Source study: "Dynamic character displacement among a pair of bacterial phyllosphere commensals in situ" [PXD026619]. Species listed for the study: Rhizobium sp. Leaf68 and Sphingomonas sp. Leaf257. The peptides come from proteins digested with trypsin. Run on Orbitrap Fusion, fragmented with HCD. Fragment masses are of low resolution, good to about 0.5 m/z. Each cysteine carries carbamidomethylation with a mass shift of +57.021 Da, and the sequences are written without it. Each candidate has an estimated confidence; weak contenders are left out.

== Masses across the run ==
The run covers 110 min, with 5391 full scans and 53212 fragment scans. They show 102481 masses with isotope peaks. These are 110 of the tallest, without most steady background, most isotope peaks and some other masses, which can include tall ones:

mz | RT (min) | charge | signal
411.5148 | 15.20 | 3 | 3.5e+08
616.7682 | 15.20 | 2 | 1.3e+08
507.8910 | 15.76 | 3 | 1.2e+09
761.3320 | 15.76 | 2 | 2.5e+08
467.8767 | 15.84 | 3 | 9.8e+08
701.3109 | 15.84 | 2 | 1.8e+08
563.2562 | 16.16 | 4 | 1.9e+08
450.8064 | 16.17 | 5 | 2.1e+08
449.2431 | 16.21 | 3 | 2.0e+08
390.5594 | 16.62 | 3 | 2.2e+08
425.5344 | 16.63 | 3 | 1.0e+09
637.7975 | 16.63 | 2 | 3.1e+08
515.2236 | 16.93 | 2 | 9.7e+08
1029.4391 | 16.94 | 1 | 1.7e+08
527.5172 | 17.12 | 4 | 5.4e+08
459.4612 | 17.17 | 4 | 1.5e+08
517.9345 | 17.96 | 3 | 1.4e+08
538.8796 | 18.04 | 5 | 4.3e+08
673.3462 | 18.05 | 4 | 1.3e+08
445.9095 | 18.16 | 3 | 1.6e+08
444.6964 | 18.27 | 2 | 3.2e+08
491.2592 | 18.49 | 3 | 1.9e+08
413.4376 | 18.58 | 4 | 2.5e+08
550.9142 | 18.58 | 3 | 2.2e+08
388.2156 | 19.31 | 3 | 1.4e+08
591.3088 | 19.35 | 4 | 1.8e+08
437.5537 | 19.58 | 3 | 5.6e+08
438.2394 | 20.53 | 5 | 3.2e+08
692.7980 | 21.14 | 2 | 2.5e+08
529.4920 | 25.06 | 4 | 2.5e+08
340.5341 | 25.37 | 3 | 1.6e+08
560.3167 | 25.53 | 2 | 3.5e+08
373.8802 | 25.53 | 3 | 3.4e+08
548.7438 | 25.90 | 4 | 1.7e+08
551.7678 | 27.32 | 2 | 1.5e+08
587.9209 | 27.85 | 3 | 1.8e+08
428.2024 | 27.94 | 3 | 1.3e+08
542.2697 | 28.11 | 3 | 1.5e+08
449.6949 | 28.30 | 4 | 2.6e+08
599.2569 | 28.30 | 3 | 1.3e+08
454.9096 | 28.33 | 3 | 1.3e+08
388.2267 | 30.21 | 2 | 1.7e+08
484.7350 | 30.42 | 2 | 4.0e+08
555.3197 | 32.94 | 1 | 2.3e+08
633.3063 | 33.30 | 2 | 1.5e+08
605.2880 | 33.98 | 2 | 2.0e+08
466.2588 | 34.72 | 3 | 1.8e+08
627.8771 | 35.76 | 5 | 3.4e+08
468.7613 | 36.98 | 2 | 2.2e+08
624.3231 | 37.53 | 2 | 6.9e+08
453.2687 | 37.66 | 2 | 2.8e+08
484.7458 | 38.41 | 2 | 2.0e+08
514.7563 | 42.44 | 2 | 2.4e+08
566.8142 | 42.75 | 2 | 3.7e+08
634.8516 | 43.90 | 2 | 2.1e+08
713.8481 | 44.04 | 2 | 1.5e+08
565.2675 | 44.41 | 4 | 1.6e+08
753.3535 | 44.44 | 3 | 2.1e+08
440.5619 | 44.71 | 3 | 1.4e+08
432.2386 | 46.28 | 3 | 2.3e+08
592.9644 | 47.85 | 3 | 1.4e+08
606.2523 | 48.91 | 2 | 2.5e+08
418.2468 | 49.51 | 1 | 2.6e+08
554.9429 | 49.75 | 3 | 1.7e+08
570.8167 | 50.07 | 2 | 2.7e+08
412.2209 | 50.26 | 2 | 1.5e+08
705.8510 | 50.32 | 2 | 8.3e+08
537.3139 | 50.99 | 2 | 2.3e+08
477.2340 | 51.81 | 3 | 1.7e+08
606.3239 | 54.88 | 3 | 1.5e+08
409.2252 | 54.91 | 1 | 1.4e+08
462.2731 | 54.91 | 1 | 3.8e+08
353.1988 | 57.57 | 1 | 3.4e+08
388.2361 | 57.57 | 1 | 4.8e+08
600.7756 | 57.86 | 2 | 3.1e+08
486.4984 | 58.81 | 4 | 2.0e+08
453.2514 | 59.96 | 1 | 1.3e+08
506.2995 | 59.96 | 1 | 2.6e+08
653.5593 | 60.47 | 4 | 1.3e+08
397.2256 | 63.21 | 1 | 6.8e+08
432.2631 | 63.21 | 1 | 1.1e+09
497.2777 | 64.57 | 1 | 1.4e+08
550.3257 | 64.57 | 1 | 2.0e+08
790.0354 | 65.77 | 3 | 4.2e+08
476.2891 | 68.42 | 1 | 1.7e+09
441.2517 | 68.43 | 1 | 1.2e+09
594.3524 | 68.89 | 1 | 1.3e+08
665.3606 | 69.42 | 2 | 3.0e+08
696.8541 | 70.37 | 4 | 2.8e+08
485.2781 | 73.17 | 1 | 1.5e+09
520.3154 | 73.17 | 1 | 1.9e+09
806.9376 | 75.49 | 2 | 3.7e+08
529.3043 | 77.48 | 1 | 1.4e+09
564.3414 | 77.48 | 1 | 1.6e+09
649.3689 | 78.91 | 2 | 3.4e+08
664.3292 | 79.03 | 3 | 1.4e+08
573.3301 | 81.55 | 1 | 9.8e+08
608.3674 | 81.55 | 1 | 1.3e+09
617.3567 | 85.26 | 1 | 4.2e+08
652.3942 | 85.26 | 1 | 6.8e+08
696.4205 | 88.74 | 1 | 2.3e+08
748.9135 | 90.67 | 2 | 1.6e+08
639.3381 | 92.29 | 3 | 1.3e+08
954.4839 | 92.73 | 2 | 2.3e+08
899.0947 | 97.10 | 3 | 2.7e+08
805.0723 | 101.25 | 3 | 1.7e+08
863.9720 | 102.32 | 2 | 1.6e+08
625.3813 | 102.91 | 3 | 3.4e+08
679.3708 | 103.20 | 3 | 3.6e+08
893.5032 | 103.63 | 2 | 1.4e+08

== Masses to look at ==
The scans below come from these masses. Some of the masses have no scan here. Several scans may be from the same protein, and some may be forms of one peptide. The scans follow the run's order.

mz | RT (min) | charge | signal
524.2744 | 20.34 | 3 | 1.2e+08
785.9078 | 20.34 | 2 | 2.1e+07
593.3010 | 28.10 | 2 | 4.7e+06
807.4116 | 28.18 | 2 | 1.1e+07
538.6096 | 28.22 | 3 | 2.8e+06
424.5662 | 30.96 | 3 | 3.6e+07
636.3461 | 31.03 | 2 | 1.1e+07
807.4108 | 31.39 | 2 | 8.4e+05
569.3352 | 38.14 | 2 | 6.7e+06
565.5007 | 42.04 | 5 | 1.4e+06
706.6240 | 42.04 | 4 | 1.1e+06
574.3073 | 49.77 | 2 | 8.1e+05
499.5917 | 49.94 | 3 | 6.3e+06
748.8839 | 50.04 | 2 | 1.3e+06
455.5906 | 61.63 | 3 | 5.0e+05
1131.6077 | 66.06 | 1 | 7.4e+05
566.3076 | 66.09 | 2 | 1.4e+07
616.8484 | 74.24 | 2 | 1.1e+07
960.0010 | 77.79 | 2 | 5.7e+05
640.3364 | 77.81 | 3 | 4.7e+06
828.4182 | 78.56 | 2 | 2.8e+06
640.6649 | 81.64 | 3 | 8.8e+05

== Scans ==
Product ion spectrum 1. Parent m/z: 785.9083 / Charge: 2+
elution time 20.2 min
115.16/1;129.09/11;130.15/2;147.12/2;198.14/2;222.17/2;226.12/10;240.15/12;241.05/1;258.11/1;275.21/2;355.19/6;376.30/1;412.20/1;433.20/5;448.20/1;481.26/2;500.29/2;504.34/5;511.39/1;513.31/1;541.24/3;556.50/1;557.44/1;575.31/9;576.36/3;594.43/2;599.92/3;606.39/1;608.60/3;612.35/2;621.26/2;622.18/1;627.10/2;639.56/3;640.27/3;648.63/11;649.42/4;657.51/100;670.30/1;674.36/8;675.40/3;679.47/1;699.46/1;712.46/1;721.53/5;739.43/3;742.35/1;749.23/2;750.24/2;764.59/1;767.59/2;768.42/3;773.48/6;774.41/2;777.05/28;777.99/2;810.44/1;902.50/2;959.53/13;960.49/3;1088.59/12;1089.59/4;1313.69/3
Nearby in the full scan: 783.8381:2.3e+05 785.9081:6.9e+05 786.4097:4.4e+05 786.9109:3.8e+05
Best match: EKPQEGEVVAAGTGAK (confidence 99%)
Source protein: Co-chaperonin GroES (groES, A0ABU5LUF1, Sphingomonas sanguinis)
What each peak is:
m/z 657.51: y14++
m/z 777.05: precursor-H2O++
m/z 959.53: y11
m/z 1088.59: y12
m/z 240.15: b2-H2O
m/z 648.63: y14-H2O++ or b13++
m/z 129.09: y1-H2O
m/z 575.31: y7
m/z 674.36: y8
m/z 355.19: b3
m/z 773.48: y9
m/z 721.53: y15++
m/z 433.20: y5
m/z 504.34: y6
m/z 1089.59: y12 13C
m/z 960.49: y11 13C
m/z 599.92: y13-H2O++
m/z 1313.69: y14
m/z 576.36: y7 13C
m/z 675.40: y8 13C
m/z 275.21: y3
m/z 612.35: b5
m/z 594.43: b5-H2O
m/z 902.50: y10
m/z 147.12: y1
m/z 774.41: y9 13C

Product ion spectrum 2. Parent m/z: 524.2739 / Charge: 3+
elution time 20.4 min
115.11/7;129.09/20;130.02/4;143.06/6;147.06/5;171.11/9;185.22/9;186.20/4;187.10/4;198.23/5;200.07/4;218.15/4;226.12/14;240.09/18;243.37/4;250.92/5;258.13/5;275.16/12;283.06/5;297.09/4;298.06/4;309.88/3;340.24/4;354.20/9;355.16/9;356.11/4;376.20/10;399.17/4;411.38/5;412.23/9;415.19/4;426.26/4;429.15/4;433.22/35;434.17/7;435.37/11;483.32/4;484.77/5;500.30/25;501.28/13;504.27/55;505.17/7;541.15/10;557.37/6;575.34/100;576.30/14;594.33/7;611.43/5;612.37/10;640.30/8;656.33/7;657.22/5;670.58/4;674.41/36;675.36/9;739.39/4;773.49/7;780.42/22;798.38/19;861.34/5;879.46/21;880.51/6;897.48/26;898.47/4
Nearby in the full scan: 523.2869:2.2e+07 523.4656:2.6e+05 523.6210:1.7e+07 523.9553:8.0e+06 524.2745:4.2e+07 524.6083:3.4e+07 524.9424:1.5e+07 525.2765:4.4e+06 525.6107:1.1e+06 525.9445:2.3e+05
Same neutral mass as scan 1, at another charge and at about the same time. The peaks in common include scan 1's b5, y1, y3, y5, y6, y7, y8 and y9.
Best match: EKPQEGEVVAAGTGAK (confidence 99%)
Source protein: Co-chaperonin GroES (groES, A0ABU5LUF1, Sphingomonas sanguinis)
What each peak is:
m/z 575.34: y7
m/z 504.27: y6
m/z 674.41: y8
m/z 433.22: y5
m/z 897.48: b8
m/z 780.42: b7-H2O
m/z 879.46: b8-H2O
m/z 129.09: y1-H2O
m/z 798.38: b7
m/z 240.09: b2-H2O
m/z 576.30: y7 13C
m/z 275.16: y3
m/z 376.20: y4
m/z 612.37: b5
m/z 675.36: y8 13C
m/z 640.30: b13-NH3++ or b13-H2O++
m/z 773.49: y9
m/z 505.17: y6 13C
m/z 594.33: b5-H2O
m/z 656.33: y8-H2O
m/z 434.17: y5 13C
m/z 557.37: y7-H2O
m/z 880.51: b8-H2O 13C
m/z 147.06: y1
m/z 218.15: y2
m/z 898.47: b8 13C
m/z 483.32: b4
m/z 415.19: y5-H2O

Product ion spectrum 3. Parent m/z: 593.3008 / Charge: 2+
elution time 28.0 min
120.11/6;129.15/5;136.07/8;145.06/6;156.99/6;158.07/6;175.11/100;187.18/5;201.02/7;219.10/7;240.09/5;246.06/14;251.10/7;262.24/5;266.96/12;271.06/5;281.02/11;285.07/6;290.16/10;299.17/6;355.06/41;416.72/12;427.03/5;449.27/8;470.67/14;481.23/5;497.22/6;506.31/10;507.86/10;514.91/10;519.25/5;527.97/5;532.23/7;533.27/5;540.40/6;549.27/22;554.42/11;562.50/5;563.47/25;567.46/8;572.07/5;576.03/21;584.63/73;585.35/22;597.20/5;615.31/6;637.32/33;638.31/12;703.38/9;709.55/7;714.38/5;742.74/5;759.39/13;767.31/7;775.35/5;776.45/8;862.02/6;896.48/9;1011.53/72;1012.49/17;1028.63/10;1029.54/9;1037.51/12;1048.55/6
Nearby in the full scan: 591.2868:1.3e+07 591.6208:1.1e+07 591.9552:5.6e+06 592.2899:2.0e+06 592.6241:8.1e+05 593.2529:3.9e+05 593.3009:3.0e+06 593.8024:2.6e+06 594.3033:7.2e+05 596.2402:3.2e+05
Best match: MNFRPLHDR (confidence 95%)
Source protein: Co-chaperonin GroES (groES, A0ABU5LUF1, Sphingomonas sanguinis)
What each peak is:
m/z 175.11: y1
m/z 584.63: precursor-H2O++
m/z 1011.53: b8
m/z 637.32: y5
m/z 549.27: b4
m/z 1012.49: b8 13C
m/z 246.06: b2
m/z 470.67: y7++
m/z 759.39: b6
m/z 1037.51: y8-NH3
m/z 638.31: y5 13C
m/z 506.31: b8++
m/z 290.16: y2
m/z 896.48: b7
m/z 776.45: y6-NH3
m/z 532.23: b4-NH3
m/z 158.07: y1-NH3
m/z 120.11: imm. F
m/z 540.40: y4
m/z 775.35: y6-H2O
m/z 527.97: y8++

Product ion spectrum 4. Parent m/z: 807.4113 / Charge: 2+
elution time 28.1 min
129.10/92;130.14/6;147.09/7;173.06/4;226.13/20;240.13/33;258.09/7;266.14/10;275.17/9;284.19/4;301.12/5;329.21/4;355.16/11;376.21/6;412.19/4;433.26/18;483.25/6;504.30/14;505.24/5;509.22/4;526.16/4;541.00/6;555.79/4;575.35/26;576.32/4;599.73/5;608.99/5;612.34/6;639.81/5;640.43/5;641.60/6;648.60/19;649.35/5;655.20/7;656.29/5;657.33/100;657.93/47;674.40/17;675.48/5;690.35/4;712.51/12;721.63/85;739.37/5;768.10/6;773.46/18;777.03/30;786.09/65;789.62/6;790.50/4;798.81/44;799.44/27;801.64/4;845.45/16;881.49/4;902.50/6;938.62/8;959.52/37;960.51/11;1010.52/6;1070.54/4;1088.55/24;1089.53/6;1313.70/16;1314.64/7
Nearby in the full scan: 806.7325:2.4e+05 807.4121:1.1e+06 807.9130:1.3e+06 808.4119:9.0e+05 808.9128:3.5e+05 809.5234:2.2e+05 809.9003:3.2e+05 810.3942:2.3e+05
Against scan 1, this peptide measures about 43.01 Da heavier. Shared peaks include scan 1's y8, y9, y10, y11, y12, y14, y14++ and y15++. Shifted by that mass: that scan's b5 to 655.20.
Best match: [Carbamyl]-EKPQEGEVVAAGTGAK (confidence 85%); none of these (confidence 15%)
Source protein: Co-chaperonin GroES (groES, A0ABU5LUF1, Sphingomonas sanguinis)
What each peak is:
m/z 657.33: y14++
m/z 129.10: y1-H2O
m/z 721.63: y15++
m/z 798.81: precursor-H2O++
m/z 959.52: y11
m/z 575.35: y7
m/z 1088.55: y12
m/z 648.60: y14-H2O++
m/z 433.26: y5
m/z 773.46: y9
m/z 674.40: y8
m/z 1313.70: y14
m/z 504.30: y6
m/z 712.51: y15-H2O++ or b6
m/z 960.51: y11 13C
m/z 275.17: y3
m/z 1314.64: y14 13C
m/z 655.20: b5
m/z 258.09: y3-NH3
m/z 147.09: y1
m/z 902.50: y10
m/z 1089.53: y12 13C
m/z 376.21: y4
m/z 505.24: y6 13C
m/z 608.99: y13++
m/z 675.48: y8 13C
m/z 301.12: b2
m/z 509.22: b4-NH3
m/z 173.06: b1
m/z 576.32: y7 13C
m/z 284.19: b2-NH3
m/z 526.16: b4
m/z 1070.54: y12-H2O

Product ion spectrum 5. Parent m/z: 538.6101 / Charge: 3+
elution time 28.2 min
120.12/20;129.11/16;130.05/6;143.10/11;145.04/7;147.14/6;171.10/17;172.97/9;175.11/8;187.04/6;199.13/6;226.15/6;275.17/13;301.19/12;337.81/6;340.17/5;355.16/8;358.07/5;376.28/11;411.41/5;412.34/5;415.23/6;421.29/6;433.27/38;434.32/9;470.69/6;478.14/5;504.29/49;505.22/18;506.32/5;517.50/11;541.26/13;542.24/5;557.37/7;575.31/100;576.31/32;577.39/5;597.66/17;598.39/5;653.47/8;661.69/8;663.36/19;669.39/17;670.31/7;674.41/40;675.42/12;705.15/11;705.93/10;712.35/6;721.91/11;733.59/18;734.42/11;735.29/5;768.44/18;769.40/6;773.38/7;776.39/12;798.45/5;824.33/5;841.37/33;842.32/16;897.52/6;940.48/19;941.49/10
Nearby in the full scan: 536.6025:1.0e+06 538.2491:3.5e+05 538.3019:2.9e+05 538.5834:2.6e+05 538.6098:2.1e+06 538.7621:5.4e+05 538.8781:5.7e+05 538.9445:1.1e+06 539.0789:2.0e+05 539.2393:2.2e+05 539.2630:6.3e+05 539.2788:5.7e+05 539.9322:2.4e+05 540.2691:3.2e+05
Same neutral mass as scan 4, at another charge and at about the same time. Recurring here: that scan's y1, y3, y4, y5, y6, y7, y8 and y9.
Best match: [Carbamyl]-EKPQEGEVVAAGTGAK (confidence 75%); none of these (confidence 25%)
Source protein: Co-chaperonin GroES (groES, A0ABU5LUF1, Sphingomonas sanguinis), if the peptide is right
What each peak is:
m/z 575.31: y7
m/z 504.29: y6
m/z 674.41: y8
m/z 433.27: y5
m/z 841.37: b7
m/z 576.31: y7 13C
m/z 940.48: b8
m/z 505.22: y6 13C
m/z 129.11: y1-H2O
m/z 842.32: b7 13C
m/z 275.17: y3
m/z 301.19: b2
m/z 675.42: y8 13C
m/z 376.28: y4
m/z 941.49: b8 13C
m/z 172.97: b1
m/z 434.32: y5 13C
m/z 557.37: y7-H2O
m/z 145.04: a1
m/z 773.38: y9
m/z 421.29: b7++
m/z 147.14: y1
m/z 337.81: y8++
m/z 415.23: y5-H2O
m/z 470.69: b8++
m/z 712.35: b6
m/z 824.33: b7-NH3

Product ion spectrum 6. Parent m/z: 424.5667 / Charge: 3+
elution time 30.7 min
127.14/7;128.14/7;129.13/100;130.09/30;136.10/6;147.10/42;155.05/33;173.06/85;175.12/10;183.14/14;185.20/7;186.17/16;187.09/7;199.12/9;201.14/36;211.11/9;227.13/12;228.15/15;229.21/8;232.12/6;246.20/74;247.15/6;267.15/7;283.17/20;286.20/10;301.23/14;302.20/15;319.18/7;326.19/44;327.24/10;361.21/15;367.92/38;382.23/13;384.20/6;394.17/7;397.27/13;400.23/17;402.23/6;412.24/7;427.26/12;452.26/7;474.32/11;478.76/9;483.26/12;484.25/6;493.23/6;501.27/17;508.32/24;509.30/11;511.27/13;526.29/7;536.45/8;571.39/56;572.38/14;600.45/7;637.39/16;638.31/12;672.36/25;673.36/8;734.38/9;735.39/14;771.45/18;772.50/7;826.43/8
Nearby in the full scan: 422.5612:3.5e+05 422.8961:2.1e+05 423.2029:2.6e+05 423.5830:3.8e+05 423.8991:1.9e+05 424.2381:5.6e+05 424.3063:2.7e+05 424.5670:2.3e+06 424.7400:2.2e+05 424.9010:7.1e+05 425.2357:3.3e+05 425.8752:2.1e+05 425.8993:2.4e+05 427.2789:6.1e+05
Best match: AEDGKVTPLDVK (confidence 99%)
Source protein: Co-chaperonin GroES (groES, A0ABU5LUF1, Sphingomonas sanguinis)
What each peak is:
m/z 129.13: y1-H2O
m/z 173.06: a2
m/z 246.20: y2
m/z 571.39: y5
m/z 147.10: y1
m/z 201.14: b2
m/z 672.36: y6
m/z 771.45: y7
m/z 501.27: b5
m/z 361.21: y3
m/z 228.15: y2-H2O
m/z 572.38: y5 13C
m/z 183.14: b2-H2O
m/z 483.26: b5-H2O
m/z 474.32: y4
m/z 286.20: y5++
m/z 478.76: y9++
m/z 536.45: y10++
m/z 673.36: y6 13C
m/z 600.45: b6
m/z 772.50: y7 13C

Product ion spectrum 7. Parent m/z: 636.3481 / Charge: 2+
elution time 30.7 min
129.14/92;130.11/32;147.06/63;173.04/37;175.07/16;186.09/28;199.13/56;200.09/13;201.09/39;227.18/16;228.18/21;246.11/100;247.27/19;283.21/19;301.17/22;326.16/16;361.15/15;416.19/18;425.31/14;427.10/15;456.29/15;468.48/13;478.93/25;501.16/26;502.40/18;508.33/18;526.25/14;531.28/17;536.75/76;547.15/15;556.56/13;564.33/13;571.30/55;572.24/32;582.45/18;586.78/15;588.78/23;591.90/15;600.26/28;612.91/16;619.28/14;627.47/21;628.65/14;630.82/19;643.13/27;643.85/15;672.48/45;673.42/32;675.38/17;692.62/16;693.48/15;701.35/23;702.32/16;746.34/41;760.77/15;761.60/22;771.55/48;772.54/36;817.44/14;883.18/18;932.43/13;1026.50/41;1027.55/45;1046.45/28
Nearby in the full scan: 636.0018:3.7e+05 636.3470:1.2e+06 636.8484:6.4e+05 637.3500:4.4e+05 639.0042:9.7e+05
Same neutral mass as scan 6, at another charge and at about the same time. Recurring here: scan 6's y1, y2, y3, y5, y6, y7, y9++ and y10++.
Best match: AEDGKVTPLDVK (confidence 99%)
Source protein: Co-chaperonin GroES (groES, A0ABU5LUF1, Sphingomonas sanguinis)
What each peak is:
m/z 246.11: y2
m/z 129.14: y1-H2O
m/z 536.75: y10++
m/z 147.06: y1
m/z 571.30: y5
m/z 771.55: y7
m/z 672.48: y6
m/z 1026.50: b10
m/z 201.09: b2
m/z 173.04: a2
m/z 600.26: b6
m/z 501.16: b5
m/z 478.93: y9++
m/z 701.35: b7
m/z 228.18: y2-H2O
m/z 627.47: precursor-H2O++
m/z 361.15: y3
m/z 456.29: y4-H2O or b9++

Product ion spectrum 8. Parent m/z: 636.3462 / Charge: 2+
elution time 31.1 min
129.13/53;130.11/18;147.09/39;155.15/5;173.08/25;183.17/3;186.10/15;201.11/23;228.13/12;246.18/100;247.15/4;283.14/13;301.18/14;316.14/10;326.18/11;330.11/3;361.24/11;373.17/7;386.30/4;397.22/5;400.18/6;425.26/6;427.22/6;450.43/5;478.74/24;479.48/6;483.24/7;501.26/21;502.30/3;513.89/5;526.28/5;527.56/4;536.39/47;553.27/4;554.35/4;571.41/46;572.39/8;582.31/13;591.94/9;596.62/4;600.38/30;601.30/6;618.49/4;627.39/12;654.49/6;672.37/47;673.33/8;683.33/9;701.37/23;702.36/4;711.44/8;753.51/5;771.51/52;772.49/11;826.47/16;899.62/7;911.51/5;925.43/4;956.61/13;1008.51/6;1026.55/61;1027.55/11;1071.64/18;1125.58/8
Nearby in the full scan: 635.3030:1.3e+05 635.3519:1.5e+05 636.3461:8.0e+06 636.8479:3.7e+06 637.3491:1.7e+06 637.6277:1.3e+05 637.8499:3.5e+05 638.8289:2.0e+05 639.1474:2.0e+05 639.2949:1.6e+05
The same neutral mass as scan 6, in a different charge state and at about the same time. The peaks in common include that scan's y1, y2, y3, y5, y6, y7, y9++ and y10++.
Best match: AEDGKVTPLDVK (confidence 99%)
Source protein: Co-chaperonin GroES (groES, A0ABU5LUF1, Sphingomonas sanguinis)
What each peak is:
m/z 246.18: y2
m/z 1026.55: b10
m/z 129.13: y1-H2O
m/z 771.51: y7
m/z 672.37: y6
m/z 536.39: y10++
m/z 571.41: y5
m/z 147.09: y1
m/z 600.38: b6
m/z 173.08: a2
m/z 478.74: y9++
m/z 701.37: b7
m/z 201.11: b2
m/z 501.26: b5
m/z 1071.64: y10
m/z 582.31: b6-H2O
m/z 956.61: y9
m/z 627.39: precursor-H2O++
m/z 228.13: y2-H2O
m/z 1027.55: b10 13C
m/z 361.24: y3
m/z 772.49: y7 13C
m/z 316.14: b3
m/z 591.94: y11-H2O++
m/z 683.33: b7-H2O
m/z 572.39: y5 13C
m/z 1125.58: b11
m/z 673.33: y6 13C
m/z 483.24: b5-H2O
m/z 899.62: y8
m/z 373.17: b4
m/z 654.49: y6-H2O
m/z 601.30: b6 13C
m/z 1008.51: b10-H2O
m/z 911.51: b9
m/z 753.51: y7-H2O
m/z 450.43: y8++
m/z 702.36: b7 13C
m/z 553.27: y5-H2O
m/z 386.30: y7++
m/z 502.30: b5 13C
m/z 183.17: b2-H2O

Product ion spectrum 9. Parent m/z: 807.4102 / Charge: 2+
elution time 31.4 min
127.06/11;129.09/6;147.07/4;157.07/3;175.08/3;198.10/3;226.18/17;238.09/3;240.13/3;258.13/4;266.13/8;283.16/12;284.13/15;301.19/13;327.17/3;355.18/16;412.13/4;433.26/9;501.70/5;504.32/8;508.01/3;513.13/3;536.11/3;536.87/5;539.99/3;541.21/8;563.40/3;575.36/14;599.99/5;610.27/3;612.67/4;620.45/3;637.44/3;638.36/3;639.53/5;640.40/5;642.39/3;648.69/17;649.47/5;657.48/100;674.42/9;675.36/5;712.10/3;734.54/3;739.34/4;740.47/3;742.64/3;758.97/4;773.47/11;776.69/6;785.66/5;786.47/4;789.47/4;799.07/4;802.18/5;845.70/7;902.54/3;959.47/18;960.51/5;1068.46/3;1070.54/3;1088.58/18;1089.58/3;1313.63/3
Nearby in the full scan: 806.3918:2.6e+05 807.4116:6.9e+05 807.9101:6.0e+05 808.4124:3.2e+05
The same precursor as scan 4, but 3 min later. The peaks in common include scan 4's y7, y8, y9, y10, y11, y12, y14 and y14++.
Best match: [Carbamyl]-EKPQEGEVVAAGTGAK (confidence 80%); EK[Carbamyl]PQEGEVVAAGTGAK (confidence 5%)
Source protein: Co-chaperonin GroES (groES, A0ABU5LUF1, Sphingomonas sanguinis)
What each peak is (top candidate):
m/z 657.48: y14++
m/z 1088.58: y12
m/z 959.47: y11
m/z 284.13: b2-NH3
m/z 575.36: y7
m/z 301.19: b2
m/z 283.16: b2-H2O
m/z 773.47: y9
m/z 674.42: y8
m/z 433.26: y5
m/z 504.32: y6
m/z 129.09: y1-H2O
m/z 675.36: y8 13C
m/z 960.51: y11 13C
m/z 147.07: y1
m/z 258.13: y3-NH3
m/z 638.36: b5-NH3
m/z 902.54: y10
m/z 1089.58: y12 13C
m/z 1070.54: y12-H2O
m/z 1313.63: y14
m/z 637.44: b5-H2O

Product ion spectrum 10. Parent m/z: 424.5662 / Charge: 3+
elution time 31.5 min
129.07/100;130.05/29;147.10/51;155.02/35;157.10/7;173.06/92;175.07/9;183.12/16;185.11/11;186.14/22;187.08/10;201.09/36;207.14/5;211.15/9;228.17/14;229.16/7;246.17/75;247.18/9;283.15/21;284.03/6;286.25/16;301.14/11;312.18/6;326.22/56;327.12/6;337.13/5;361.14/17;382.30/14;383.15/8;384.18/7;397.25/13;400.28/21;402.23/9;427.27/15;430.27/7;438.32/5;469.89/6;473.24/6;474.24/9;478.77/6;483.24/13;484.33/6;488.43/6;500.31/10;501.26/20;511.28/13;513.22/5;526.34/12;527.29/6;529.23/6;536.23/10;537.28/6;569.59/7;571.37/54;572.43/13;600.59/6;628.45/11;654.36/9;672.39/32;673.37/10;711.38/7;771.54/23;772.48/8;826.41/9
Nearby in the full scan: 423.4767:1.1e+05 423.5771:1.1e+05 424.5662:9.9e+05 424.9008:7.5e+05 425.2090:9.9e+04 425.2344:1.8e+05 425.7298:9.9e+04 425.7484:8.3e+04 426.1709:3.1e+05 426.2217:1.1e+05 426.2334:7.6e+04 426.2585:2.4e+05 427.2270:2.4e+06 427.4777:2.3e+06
The same neutral mass as scan 8, in a different charge state and at about the same time. Shared peaks include that scan's y1, y2, y3, y5, y6, y7, y9++ and y10++.
Best match: AEDGKVTPLDVK (confidence 99%)
Source protein: Co-chaperonin GroES (groES, A0ABU5LUF1, Sphingomonas sanguinis)
What each peak is:
m/z 129.07: y1-H2O
m/z 173.06: a2
m/z 246.17: y2
m/z 571.37: y5
m/z 147.10: y1
m/z 201.09: b2
m/z 672.39: y6
m/z 771.54: y7
m/z 501.26: b5
m/z 361.14: y3
m/z 183.12: b2-H2O
m/z 286.25: y5++
m/z 228.17: y2-H2O
m/z 483.24: b5-H2O
m/z 572.43: y5 13C
m/z 536.23: y10++
m/z 673.37: y6 13C
m/z 654.36: y6-H2O
m/z 474.24: y4
m/z 772.48: y7 13C
m/z 473.24: a5
m/z 478.77: y9++
m/z 469.89: y9-H2O++
m/z 484.33: b5-H2O 13C

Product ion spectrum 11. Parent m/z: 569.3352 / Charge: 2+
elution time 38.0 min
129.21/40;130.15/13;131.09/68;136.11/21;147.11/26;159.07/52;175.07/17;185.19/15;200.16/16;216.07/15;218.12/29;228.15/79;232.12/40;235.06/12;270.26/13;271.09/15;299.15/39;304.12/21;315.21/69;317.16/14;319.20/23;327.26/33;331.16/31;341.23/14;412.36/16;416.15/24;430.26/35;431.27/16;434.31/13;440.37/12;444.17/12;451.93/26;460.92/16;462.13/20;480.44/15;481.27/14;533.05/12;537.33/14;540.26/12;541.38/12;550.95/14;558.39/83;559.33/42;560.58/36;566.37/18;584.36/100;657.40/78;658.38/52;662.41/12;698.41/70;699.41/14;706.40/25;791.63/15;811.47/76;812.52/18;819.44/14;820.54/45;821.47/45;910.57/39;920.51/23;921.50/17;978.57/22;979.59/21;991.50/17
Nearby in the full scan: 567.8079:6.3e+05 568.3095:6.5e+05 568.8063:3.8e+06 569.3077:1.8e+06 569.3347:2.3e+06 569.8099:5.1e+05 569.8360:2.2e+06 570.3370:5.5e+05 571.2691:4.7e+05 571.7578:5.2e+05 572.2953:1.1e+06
Best match: AGVVLNPATPAK (confidence 99%)
Source protein: Ribulose-phosphate 3-epimerase (rpe, A0ABU5LR20, Sphingomonas sanguinis)
What each peak is:
m/z 584.36: y6
m/z 228.15: b3
m/z 811.47: y8
m/z 698.41: y7
m/z 315.21: y3
m/z 129.21: b2 or y1-H2O
m/z 910.57: y9
m/z 327.26: b4
m/z 218.12: y2
m/z 147.11: y1
m/z 416.15: y4
m/z 920.51: b10
m/z 566.37: y6-H2O
m/z 812.52: y8 13C
m/z 991.50: b11
m/z 921.50: b10 13C
m/z 200.16: a3 or y2-H2O
m/z 412.36: a5
m/z 699.41: y7 13C
m/z 537.33: b6-NH3
m/z 440.37: b5

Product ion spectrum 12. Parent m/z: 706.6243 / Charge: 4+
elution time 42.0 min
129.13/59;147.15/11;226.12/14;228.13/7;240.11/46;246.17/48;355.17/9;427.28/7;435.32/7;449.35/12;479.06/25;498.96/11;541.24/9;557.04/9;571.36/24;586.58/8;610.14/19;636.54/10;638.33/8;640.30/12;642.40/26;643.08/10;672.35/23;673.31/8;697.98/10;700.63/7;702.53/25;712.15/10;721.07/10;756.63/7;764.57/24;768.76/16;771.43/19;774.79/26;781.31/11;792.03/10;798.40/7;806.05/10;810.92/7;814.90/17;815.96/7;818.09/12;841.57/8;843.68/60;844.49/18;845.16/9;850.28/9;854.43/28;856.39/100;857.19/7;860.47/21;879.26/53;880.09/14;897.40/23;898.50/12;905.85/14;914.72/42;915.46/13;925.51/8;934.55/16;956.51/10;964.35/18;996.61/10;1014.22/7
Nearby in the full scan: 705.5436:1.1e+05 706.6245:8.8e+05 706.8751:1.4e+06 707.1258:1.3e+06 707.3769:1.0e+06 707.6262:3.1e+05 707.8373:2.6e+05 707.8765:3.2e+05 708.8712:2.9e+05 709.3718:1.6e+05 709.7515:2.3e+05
Relative to scan 2, the neutral mass is about 1252.67 Da heavier. The peaks in common include scan 2's b7, b8 and y1.
Best match: EKPQEGEVVAAGTGAKAEDGKVTPLDVK (confidence 99%)
Source protein: Co-chaperonin GroES (groES, A0ABU5LUF1, Sphingomonas sanguinis)
What each peak is:
m/z 856.39: y26+++
m/z 843.68: y17++
m/z 129.13: y1-H2O
m/z 879.26: y18++
m/z 246.17: y2
m/z 240.11: b2-H2O
m/z 914.72: y19++
m/z 764.57: y15++
m/z 571.36: y5
m/z 672.35: y6
m/z 897.40: b8
m/z 771.43: y7
m/z 964.35: y20++
m/z 814.90: y16++
m/z 934.55: b19++
m/z 449.35: b8++
m/z 898.50: b8 13C
m/z 498.96: b9++
m/z 147.15: y1
m/z 781.31: b7-NH3 or y24+++
m/z 996.61: b9
m/z 806.05: y16-H2O++
m/z 956.51: y9
m/z 355.17: b3
m/z 925.51: b19-H2O++
m/z 673.31: y6 13C
m/z 586.58: y18+++
m/z 228.13: y2-H2O
m/z 700.63: y13++
m/z 798.40: b7

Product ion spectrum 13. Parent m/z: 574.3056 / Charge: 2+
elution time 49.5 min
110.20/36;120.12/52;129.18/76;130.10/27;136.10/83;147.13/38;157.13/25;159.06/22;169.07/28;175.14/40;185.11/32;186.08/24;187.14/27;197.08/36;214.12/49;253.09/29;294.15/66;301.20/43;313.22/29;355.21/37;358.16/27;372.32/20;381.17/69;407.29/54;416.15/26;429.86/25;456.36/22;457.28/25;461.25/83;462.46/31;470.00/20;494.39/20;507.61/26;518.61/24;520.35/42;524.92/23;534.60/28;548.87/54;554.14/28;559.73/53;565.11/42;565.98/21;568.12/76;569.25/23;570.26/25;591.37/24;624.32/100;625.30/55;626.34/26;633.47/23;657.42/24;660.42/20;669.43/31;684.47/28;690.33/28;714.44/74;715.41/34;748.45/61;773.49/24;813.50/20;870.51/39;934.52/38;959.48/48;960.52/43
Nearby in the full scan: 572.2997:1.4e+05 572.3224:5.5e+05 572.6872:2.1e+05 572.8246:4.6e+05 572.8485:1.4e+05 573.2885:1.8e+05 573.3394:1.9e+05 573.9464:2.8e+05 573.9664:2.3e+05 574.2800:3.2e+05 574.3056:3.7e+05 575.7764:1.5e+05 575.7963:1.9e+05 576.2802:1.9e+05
Best match: VNGEDLLIM[Oxidation]K (confidence 99%)
Source protein: Co-chaperonin GroES (groES, A0ABU5LUF1, Sphingomonas sanguinis)
What each peak is:
m/z 129.18: y1-H2O
m/z 294.15: y2
m/z 748.45: y6
m/z 407.29: y3
m/z 214.12: b2
m/z 520.35: y4
m/z 565.11: precursor-H2O++
m/z 147.13: y1
m/z 934.52: y8
m/z 197.08: b2-NH3
m/z 253.09: b3-H2O
m/z 633.47: y5
m/z 524.92: y9++

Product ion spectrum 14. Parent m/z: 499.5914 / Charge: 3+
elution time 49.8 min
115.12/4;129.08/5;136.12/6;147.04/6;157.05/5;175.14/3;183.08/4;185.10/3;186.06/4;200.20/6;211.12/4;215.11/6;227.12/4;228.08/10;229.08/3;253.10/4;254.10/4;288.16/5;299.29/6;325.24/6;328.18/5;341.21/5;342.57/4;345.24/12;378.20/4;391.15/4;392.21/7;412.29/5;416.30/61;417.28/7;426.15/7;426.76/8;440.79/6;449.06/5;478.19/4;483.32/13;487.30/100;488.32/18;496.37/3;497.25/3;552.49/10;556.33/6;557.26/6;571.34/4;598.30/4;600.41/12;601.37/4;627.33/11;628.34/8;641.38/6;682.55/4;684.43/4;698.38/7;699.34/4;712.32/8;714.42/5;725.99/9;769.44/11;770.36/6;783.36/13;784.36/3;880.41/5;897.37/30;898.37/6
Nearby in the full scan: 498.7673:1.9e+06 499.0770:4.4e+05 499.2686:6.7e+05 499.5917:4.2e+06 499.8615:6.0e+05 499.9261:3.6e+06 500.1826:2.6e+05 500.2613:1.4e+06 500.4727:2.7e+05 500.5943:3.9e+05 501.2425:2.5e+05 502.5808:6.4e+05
Best match: GGPEHYAANIAALRG (confidence 99%)
Source protein: Ribulose-phosphate 3-epimerase (rpe, A0ABU5LR20, Sphingomonas sanguinis)
What each peak is:
m/z 487.30: y5
m/z 416.30: y4
m/z 897.37: b9
m/z 488.32: y5 13C
m/z 783.36: b8
m/z 600.41: y6
m/z 345.24: y3
m/z 712.32: b7
m/z 392.21: b8++
m/z 417.28: y4 13C
m/z 215.11: y2-NH3
m/z 898.37: b9 13C
m/z 641.38: b6
m/z 136.12: imm. Y
m/z 328.18: y3-NH3
m/z 341.21: b4
m/z 714.42: y7
m/z 115.12: b2
m/z 478.19: b5
m/z 601.37: y6 13C
m/z 784.36: b8 13C

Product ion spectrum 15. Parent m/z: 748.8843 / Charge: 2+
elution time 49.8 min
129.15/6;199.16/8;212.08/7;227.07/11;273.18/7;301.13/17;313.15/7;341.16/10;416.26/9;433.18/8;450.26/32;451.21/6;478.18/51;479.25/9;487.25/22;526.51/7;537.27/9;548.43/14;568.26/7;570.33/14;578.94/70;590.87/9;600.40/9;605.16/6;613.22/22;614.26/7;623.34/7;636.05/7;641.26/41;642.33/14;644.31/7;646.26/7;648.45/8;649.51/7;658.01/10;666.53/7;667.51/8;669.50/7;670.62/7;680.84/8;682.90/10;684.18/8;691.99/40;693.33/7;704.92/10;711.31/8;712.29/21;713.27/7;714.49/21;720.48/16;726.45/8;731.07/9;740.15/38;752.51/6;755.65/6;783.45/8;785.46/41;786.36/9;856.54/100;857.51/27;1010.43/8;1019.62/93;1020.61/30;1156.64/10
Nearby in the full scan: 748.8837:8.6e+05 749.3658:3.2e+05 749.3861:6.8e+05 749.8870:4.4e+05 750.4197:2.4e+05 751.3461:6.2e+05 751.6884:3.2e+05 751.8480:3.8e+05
The same neutral mass as scan 14, in a different charge state and at about the same time. The peaks in common include scan 14's b5, b6, b7, b8, y4, y5, y6 and y7.
Best match: GGPEHYAANIAALRG (confidence 99%)
Source protein: Ribulose-phosphate 3-epimerase (rpe, A0ABU5LR20, Sphingomonas sanguinis)
What each peak is:
m/z 856.54: y9
m/z 1019.62: y10
m/z 578.94: y11++
m/z 478.18: b5
m/z 785.46: y8
m/z 641.26: b6
m/z 691.99: y13++
m/z 740.15: precursor-H2O++
m/z 450.26: a5
m/z 1020.61: y10 13C
m/z 857.51: y9 13C
m/z 487.25: y5
m/z 613.22: a6
m/z 714.49: y7
m/z 712.29: b7
m/z 720.48: y14++
m/z 642.33: b6 13C
m/z 682.90: y13-H2O++
m/z 1156.64: y11
m/z 341.16: b4
m/z 479.25: b5 13C
m/z 416.26: y4
m/z 600.40: y6
m/z 786.36: y8 13C
m/z 783.45: b8
m/z 1010.43: b10
m/z 313.15: a4
m/z 623.34: b6-H2O
m/z 713.27: b7 13C
m/z 212.08: b3

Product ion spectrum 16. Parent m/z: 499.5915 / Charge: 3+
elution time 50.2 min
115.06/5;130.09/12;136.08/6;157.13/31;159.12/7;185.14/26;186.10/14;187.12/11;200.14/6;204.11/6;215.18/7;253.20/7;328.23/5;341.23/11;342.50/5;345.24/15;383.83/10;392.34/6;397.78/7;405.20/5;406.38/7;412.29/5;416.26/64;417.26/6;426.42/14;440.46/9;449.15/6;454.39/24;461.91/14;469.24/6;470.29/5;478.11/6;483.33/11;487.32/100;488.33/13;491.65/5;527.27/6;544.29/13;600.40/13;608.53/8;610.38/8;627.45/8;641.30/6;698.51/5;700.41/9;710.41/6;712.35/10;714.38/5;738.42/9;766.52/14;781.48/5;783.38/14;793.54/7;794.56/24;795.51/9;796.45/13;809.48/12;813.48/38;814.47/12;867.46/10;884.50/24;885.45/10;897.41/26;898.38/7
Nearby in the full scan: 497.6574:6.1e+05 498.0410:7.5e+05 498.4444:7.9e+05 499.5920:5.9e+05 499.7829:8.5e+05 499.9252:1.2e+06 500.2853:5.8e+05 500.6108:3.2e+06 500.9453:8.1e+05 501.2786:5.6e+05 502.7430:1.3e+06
The same precursor as scan 14 and at about the same time. Shared peaks include that scan's b8, b8++, b9, y3, y4, y5, y6 and y7.
Best match: GGPEHYAANIAALRG (confidence 99%)
Source protein: Ribulose-phosphate 3-epimerase (rpe, A0ABU5LR20, Sphingomonas sanguinis)
What each peak is:
m/z 487.32: y5
m/z 416.26: y4
m/z 897.41: b9
m/z 345.24: y3
m/z 461.91: y13+++
m/z 783.38: b8
m/z 488.33: y5 13C
m/z 600.40: y6
m/z 341.23: b4
m/z 712.35: b7
m/z 898.38: b9 13C
m/z 215.18: y2-NH3
m/z 136.08: imm. Y
m/z 392.34: b8++
m/z 478.11: b5
m/z 417.26: y4 13C
m/z 449.15: b9++
m/z 641.30: b6
m/z 115.06: b2
m/z 714.38: y7
m/z 328.23: y3-NH3

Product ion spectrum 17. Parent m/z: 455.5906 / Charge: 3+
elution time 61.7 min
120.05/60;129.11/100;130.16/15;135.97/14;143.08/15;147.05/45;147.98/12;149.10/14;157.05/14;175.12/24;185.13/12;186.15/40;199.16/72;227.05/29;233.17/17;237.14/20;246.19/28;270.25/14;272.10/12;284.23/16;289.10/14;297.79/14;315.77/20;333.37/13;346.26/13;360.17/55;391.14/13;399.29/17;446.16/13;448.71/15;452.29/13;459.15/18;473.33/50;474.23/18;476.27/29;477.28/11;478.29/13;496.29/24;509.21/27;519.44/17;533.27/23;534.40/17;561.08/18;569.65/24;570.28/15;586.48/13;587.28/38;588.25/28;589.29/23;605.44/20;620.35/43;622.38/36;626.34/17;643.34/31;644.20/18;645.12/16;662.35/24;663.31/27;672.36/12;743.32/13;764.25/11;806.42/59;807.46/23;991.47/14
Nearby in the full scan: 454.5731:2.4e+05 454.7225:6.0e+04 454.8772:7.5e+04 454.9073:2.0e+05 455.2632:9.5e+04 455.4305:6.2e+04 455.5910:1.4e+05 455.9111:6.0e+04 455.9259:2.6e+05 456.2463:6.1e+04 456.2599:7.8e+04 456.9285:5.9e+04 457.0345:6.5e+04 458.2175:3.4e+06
Best match: ILFGKWSGTEVK (confidence 99%)
Source protein: Co-chaperonin GroES (groES, A0ABU5LUF1, Sphingomonas sanguinis)
What each peak is:
m/z 129.11: y1-H2O
m/z 199.16: a2
m/z 120.05: imm. F
m/z 806.42: y7
m/z 147.05: y1
m/z 620.35: y6
m/z 476.27: y4
m/z 246.19: y2
m/z 533.27: y5
m/z 807.46: y7 13C
m/z 626.34: y11++
m/z 570.28: y10++
m/z 991.47: y9
m/z 346.26: a3
m/z 477.28: y4 13C

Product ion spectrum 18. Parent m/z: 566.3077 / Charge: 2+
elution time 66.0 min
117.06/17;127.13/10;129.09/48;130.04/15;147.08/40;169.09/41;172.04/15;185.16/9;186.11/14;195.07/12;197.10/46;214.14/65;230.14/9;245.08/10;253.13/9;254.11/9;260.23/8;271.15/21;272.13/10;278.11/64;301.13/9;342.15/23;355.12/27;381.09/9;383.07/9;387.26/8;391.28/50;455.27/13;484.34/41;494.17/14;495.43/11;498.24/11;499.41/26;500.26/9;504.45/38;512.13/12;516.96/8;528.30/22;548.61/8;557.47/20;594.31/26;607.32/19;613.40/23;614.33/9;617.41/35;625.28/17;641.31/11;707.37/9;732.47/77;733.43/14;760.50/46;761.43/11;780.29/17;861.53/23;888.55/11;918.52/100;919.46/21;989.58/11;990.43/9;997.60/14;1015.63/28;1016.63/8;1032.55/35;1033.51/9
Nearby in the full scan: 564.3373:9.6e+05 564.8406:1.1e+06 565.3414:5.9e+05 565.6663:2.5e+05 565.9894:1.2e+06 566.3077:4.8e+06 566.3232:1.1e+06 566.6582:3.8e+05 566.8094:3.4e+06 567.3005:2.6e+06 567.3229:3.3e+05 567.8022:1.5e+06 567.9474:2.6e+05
Compared with scan 13, the neutral mass is about 16.00 Da lighter. Recurring here: scan 13's b2 and y1. Moved by the same mass: scan 13's y2 to 278.11, y3 to 391.28, y4 to 504.45, y5 to 617.41, y6 to 732.47.
Best match: VNGEDLLIMK (confidence 99%)
Source protein: Co-chaperonin GroES (groES, A0ABU5LUF1, Sphingomonas sanguinis)
What each peak is:
m/z 918.52: y8
m/z 732.47: y6
m/z 214.14: b2
m/z 278.11: y2
m/z 391.28: y3
m/z 129.09: y1-H2O
m/z 197.10: b2-NH3
m/z 147.08: y1
m/z 504.45: y4
m/z 617.41: y5
m/z 1032.55: y9
m/z 861.53: y7
m/z 919.46: y8 13C
m/z 271.15: b3
m/z 557.47: precursor-H2O++
m/z 186.11: a2
m/z 733.43: y6 13C
m/z 498.24: b5-NH3
m/z 253.13: b3-H2O
m/z 1033.51: y9 13C
m/z 260.23: y2-H2O
m/z 516.96: y9++

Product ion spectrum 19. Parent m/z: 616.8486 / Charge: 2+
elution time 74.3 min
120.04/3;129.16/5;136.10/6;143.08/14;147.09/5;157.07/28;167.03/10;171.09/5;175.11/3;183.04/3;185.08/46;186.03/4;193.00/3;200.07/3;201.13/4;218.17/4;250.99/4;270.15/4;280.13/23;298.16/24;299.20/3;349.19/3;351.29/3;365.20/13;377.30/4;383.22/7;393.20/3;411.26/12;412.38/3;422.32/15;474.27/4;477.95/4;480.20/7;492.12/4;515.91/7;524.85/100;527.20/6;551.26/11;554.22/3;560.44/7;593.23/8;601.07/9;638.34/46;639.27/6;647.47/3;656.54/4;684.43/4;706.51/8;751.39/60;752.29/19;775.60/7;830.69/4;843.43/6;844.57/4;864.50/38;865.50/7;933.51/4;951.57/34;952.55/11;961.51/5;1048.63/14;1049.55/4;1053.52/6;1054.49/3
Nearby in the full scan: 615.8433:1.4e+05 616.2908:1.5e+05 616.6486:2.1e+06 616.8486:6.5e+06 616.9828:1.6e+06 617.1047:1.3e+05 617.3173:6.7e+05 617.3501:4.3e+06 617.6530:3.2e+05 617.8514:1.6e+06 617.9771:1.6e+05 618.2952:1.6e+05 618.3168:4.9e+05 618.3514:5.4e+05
Best match: IAPSILSADFAK (confidence 99%)
Source protein: Ribulose-phosphate 3-epimerase (rpe, A0ABU5LR20, Sphingomonas sanguinis)
What each peak is:
m/z 524.85: y10++
m/z 751.39: y7
m/z 638.34: y6
m/z 185.08: b2
m/z 864.50: y8
m/z 951.57: y9
m/z 157.07: a2
m/z 752.29: y7 13C
m/z 1048.63: y10
m/z 365.20: y3
m/z 551.26: y5
m/z 952.55: y9 13C
m/z 167.03: b2-H2O
m/z 560.44: y11++
m/z 480.20: y4
m/z 865.50: y8 13C
m/z 639.27: y6 13C
m/z 147.09: y1
m/z 129.16: y1-H2O
m/z 201.13: y2-NH3
m/z 1049.55: y10 13C
m/z 218.17: y2
m/z 933.51: y9-H2O
m/z 200.07: y2-H2O
m/z 351.29: b4-H2O
m/z 120.04: imm. F

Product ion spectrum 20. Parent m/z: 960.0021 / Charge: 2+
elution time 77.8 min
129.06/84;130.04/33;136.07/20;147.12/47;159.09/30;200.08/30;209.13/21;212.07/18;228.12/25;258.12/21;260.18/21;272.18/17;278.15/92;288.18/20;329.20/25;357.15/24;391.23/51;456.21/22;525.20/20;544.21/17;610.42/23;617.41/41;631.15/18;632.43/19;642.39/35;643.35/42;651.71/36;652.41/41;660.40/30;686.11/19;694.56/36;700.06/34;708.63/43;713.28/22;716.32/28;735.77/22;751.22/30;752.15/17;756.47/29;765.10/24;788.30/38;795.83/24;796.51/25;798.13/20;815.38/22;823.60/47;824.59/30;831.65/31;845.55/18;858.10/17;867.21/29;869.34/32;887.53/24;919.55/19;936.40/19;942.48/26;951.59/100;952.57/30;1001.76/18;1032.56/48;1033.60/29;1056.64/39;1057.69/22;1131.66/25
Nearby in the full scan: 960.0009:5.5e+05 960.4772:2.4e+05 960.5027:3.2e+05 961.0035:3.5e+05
Against scan 18, this peptide measures about 787.39 Da heavier. Recurring here: that scan's y1, y2, y3, y5 and y9.
Best match: WSGTEVKVNGEDLLIMK (confidence 99%)
Source protein: Co-chaperonin GroES (groES, A0ABU5LUF1, Sphingomonas sanguinis)
What each peak is:
m/z 278.15: y2
m/z 129.06: y1-H2O
m/z 391.23: y3
m/z 1032.56: y9
m/z 147.12: y1
m/z 823.60: y15++
m/z 617.41: y5
m/z 788.30: b7
m/z 642.39: b6-H2O
m/z 660.40: b6
m/z 1033.60: y9 13C
m/z 867.21: y16++
m/z 1131.66: y10
m/z 887.53: b8
m/z 765.10: b14++
m/z 260.18: y2-H2O

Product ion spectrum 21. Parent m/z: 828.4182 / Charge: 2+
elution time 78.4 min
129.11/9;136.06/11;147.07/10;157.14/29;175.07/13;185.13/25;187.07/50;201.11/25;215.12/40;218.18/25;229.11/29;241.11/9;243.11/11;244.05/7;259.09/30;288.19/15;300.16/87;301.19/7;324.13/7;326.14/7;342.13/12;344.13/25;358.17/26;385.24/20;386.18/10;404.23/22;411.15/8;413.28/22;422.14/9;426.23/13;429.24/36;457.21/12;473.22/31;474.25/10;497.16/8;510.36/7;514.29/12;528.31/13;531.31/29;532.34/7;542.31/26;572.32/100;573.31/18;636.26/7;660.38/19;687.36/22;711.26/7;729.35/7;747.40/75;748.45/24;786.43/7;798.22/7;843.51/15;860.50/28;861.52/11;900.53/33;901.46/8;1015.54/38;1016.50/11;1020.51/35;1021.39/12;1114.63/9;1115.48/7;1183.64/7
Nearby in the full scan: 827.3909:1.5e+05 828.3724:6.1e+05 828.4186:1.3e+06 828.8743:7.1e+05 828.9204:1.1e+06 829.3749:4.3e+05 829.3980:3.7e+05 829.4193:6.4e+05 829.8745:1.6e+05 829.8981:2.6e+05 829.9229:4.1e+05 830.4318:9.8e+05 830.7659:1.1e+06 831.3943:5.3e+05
Best match: AIDLEVDGGVDPAWAK (confidence 99%)
Source protein: Ribulose-phosphate 3-epimerase (rpe, A0ABU5LR20, Sphingomonas sanguinis)
What each peak is:
m/z 572.32: y5
m/z 300.16: b3
m/z 1015.54: y10
m/z 900.53: y9
m/z 157.14: a2
m/z 542.31: b5
m/z 218.18: y2
m/z 201.11: y2-NH3
m/z 185.13: b2
m/z 413.28: b4
m/z 404.23: y3
m/z 687.36: y6
m/z 385.24: a4
m/z 573.31: y5 13C
m/z 843.51: y8
m/z 514.29: a5
m/z 457.21: y4-H2O
m/z 1016.50: y10 13C
m/z 147.07: y1
m/z 129.11: y1-H2O
m/z 1114.63: y11
m/z 901.46: y9 13C
m/z 786.43: y7
m/z 1115.48: y11 13C

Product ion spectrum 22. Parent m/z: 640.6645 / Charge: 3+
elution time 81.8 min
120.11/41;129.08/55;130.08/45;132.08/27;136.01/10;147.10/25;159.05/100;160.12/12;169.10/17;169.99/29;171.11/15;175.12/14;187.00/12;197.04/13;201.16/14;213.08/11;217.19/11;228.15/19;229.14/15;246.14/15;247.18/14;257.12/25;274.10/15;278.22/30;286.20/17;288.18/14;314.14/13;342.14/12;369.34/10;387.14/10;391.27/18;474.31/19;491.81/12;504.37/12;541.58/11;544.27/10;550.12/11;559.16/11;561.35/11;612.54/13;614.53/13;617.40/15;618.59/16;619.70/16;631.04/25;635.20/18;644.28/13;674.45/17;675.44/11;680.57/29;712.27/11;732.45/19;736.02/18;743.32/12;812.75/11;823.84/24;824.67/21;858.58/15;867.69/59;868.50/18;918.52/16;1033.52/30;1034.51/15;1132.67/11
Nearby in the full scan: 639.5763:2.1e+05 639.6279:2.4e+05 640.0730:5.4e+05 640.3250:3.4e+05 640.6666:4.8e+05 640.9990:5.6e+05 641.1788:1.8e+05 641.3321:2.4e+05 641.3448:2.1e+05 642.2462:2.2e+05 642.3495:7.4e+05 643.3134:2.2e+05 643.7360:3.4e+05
Compared with scan 20, this peptide measures about 0.98 Da heavier. Recurring here: that scan's y1, y2, y3, y5 and y16++.
Best match: WSGTEVKVN[Deamidated]GEDLLIMK (confidence 99%)
Source protein: Co-chaperonin GroES (groES, A0ABU5LUF1, Sphingomonas sanguinis)
What each peak is:
m/z 159.05: imm. W
m/z 867.69: y16++
m/z 129.08: y1-H2O
m/z 1033.52: y9
m/z 278.22: y2
m/z 680.57: y12++
m/z 631.04: y11++
m/z 147.10: y1
m/z 732.45: y6
m/z 391.27: y3
m/z 918.52: y8
m/z 246.14: a2
m/z 617.40: y5
m/z 1034.51: y9 13C
m/z 274.10: b2
m/z 504.37: y4
m/z 561.35: b5
m/z 1132.67: y10

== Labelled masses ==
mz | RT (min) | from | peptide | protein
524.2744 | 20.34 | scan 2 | EKPQEGEVVAAGTGAK | groES
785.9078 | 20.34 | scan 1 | EKPQEGEVVAAGTGAK | groES
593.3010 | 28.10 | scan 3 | MNFRPLHDR | groES
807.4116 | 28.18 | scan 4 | [Carbamyl]-EKPQEGEVVAAGTGAK | groES
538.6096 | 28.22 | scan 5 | [Carbamyl]-EKPQEGEVVAAGTGAK (uncertain) | groES, if the peptide is right
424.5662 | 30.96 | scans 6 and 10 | AEDGKVTPLDVK | groES
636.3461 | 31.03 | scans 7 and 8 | AEDGKVTPLDVK | groES
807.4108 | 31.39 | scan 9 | [Carbamyl]-EKPQEGEVVAAGTGAK (site uncertain) | groES
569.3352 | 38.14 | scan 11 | AGVVLNPATPAK | rpe
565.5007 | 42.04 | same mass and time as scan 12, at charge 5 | EKPQEGEVVAAGTGAKAEDGKVTPLDVK | groES
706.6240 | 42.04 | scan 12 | EKPQEGEVVAAGTGAKAEDGKVTPLDVK | groES
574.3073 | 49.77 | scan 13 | VNGEDLLIM[Oxidation]K | groES
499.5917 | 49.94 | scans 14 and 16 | GGPEHYAANIAALRG | rpe
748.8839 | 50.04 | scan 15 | GGPEHYAANIAALRG | rpe
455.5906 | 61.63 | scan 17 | ILFGKWSGTEVK | groES
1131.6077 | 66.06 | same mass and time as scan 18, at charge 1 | VNGEDLLIMK | groES
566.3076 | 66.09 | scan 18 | VNGEDLLIMK | groES
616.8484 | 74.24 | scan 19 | IAPSILSADFAK | rpe
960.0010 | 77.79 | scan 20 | WSGTEVKVNGEDLLIMK | groES
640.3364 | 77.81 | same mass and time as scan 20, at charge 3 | WSGTEVKVNGEDLLIMK | groES
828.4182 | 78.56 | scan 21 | AIDLEVDGGVDPAWAK | rpe
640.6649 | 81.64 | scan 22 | WSGTEVKVN[Deamidated]GEDLLIMK | groES

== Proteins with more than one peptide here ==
- Scans 1, 2, 3, 4, 6, 7, 8, 9, 10, 12, 13, 17, 18, 20 and 22: 7 peptides of Co-chaperonin GroES (groES, A0ABU5LUF1, Sphingomonas sanguinis). These scans cover residues 1-9, 33-60 and 65-86 of its 95 residues. Scan 5 may belong here too.
- Scans 11, 14, 15, 16, 19 and 21: 4 peptides of Ribulose-phosphate 3-epimerase (rpe, A0ABU5LR20, Sphingomonas sanguinis). These scans cover residues 6-17, 112-123, 170-185 and 204-218 of its 218 residues.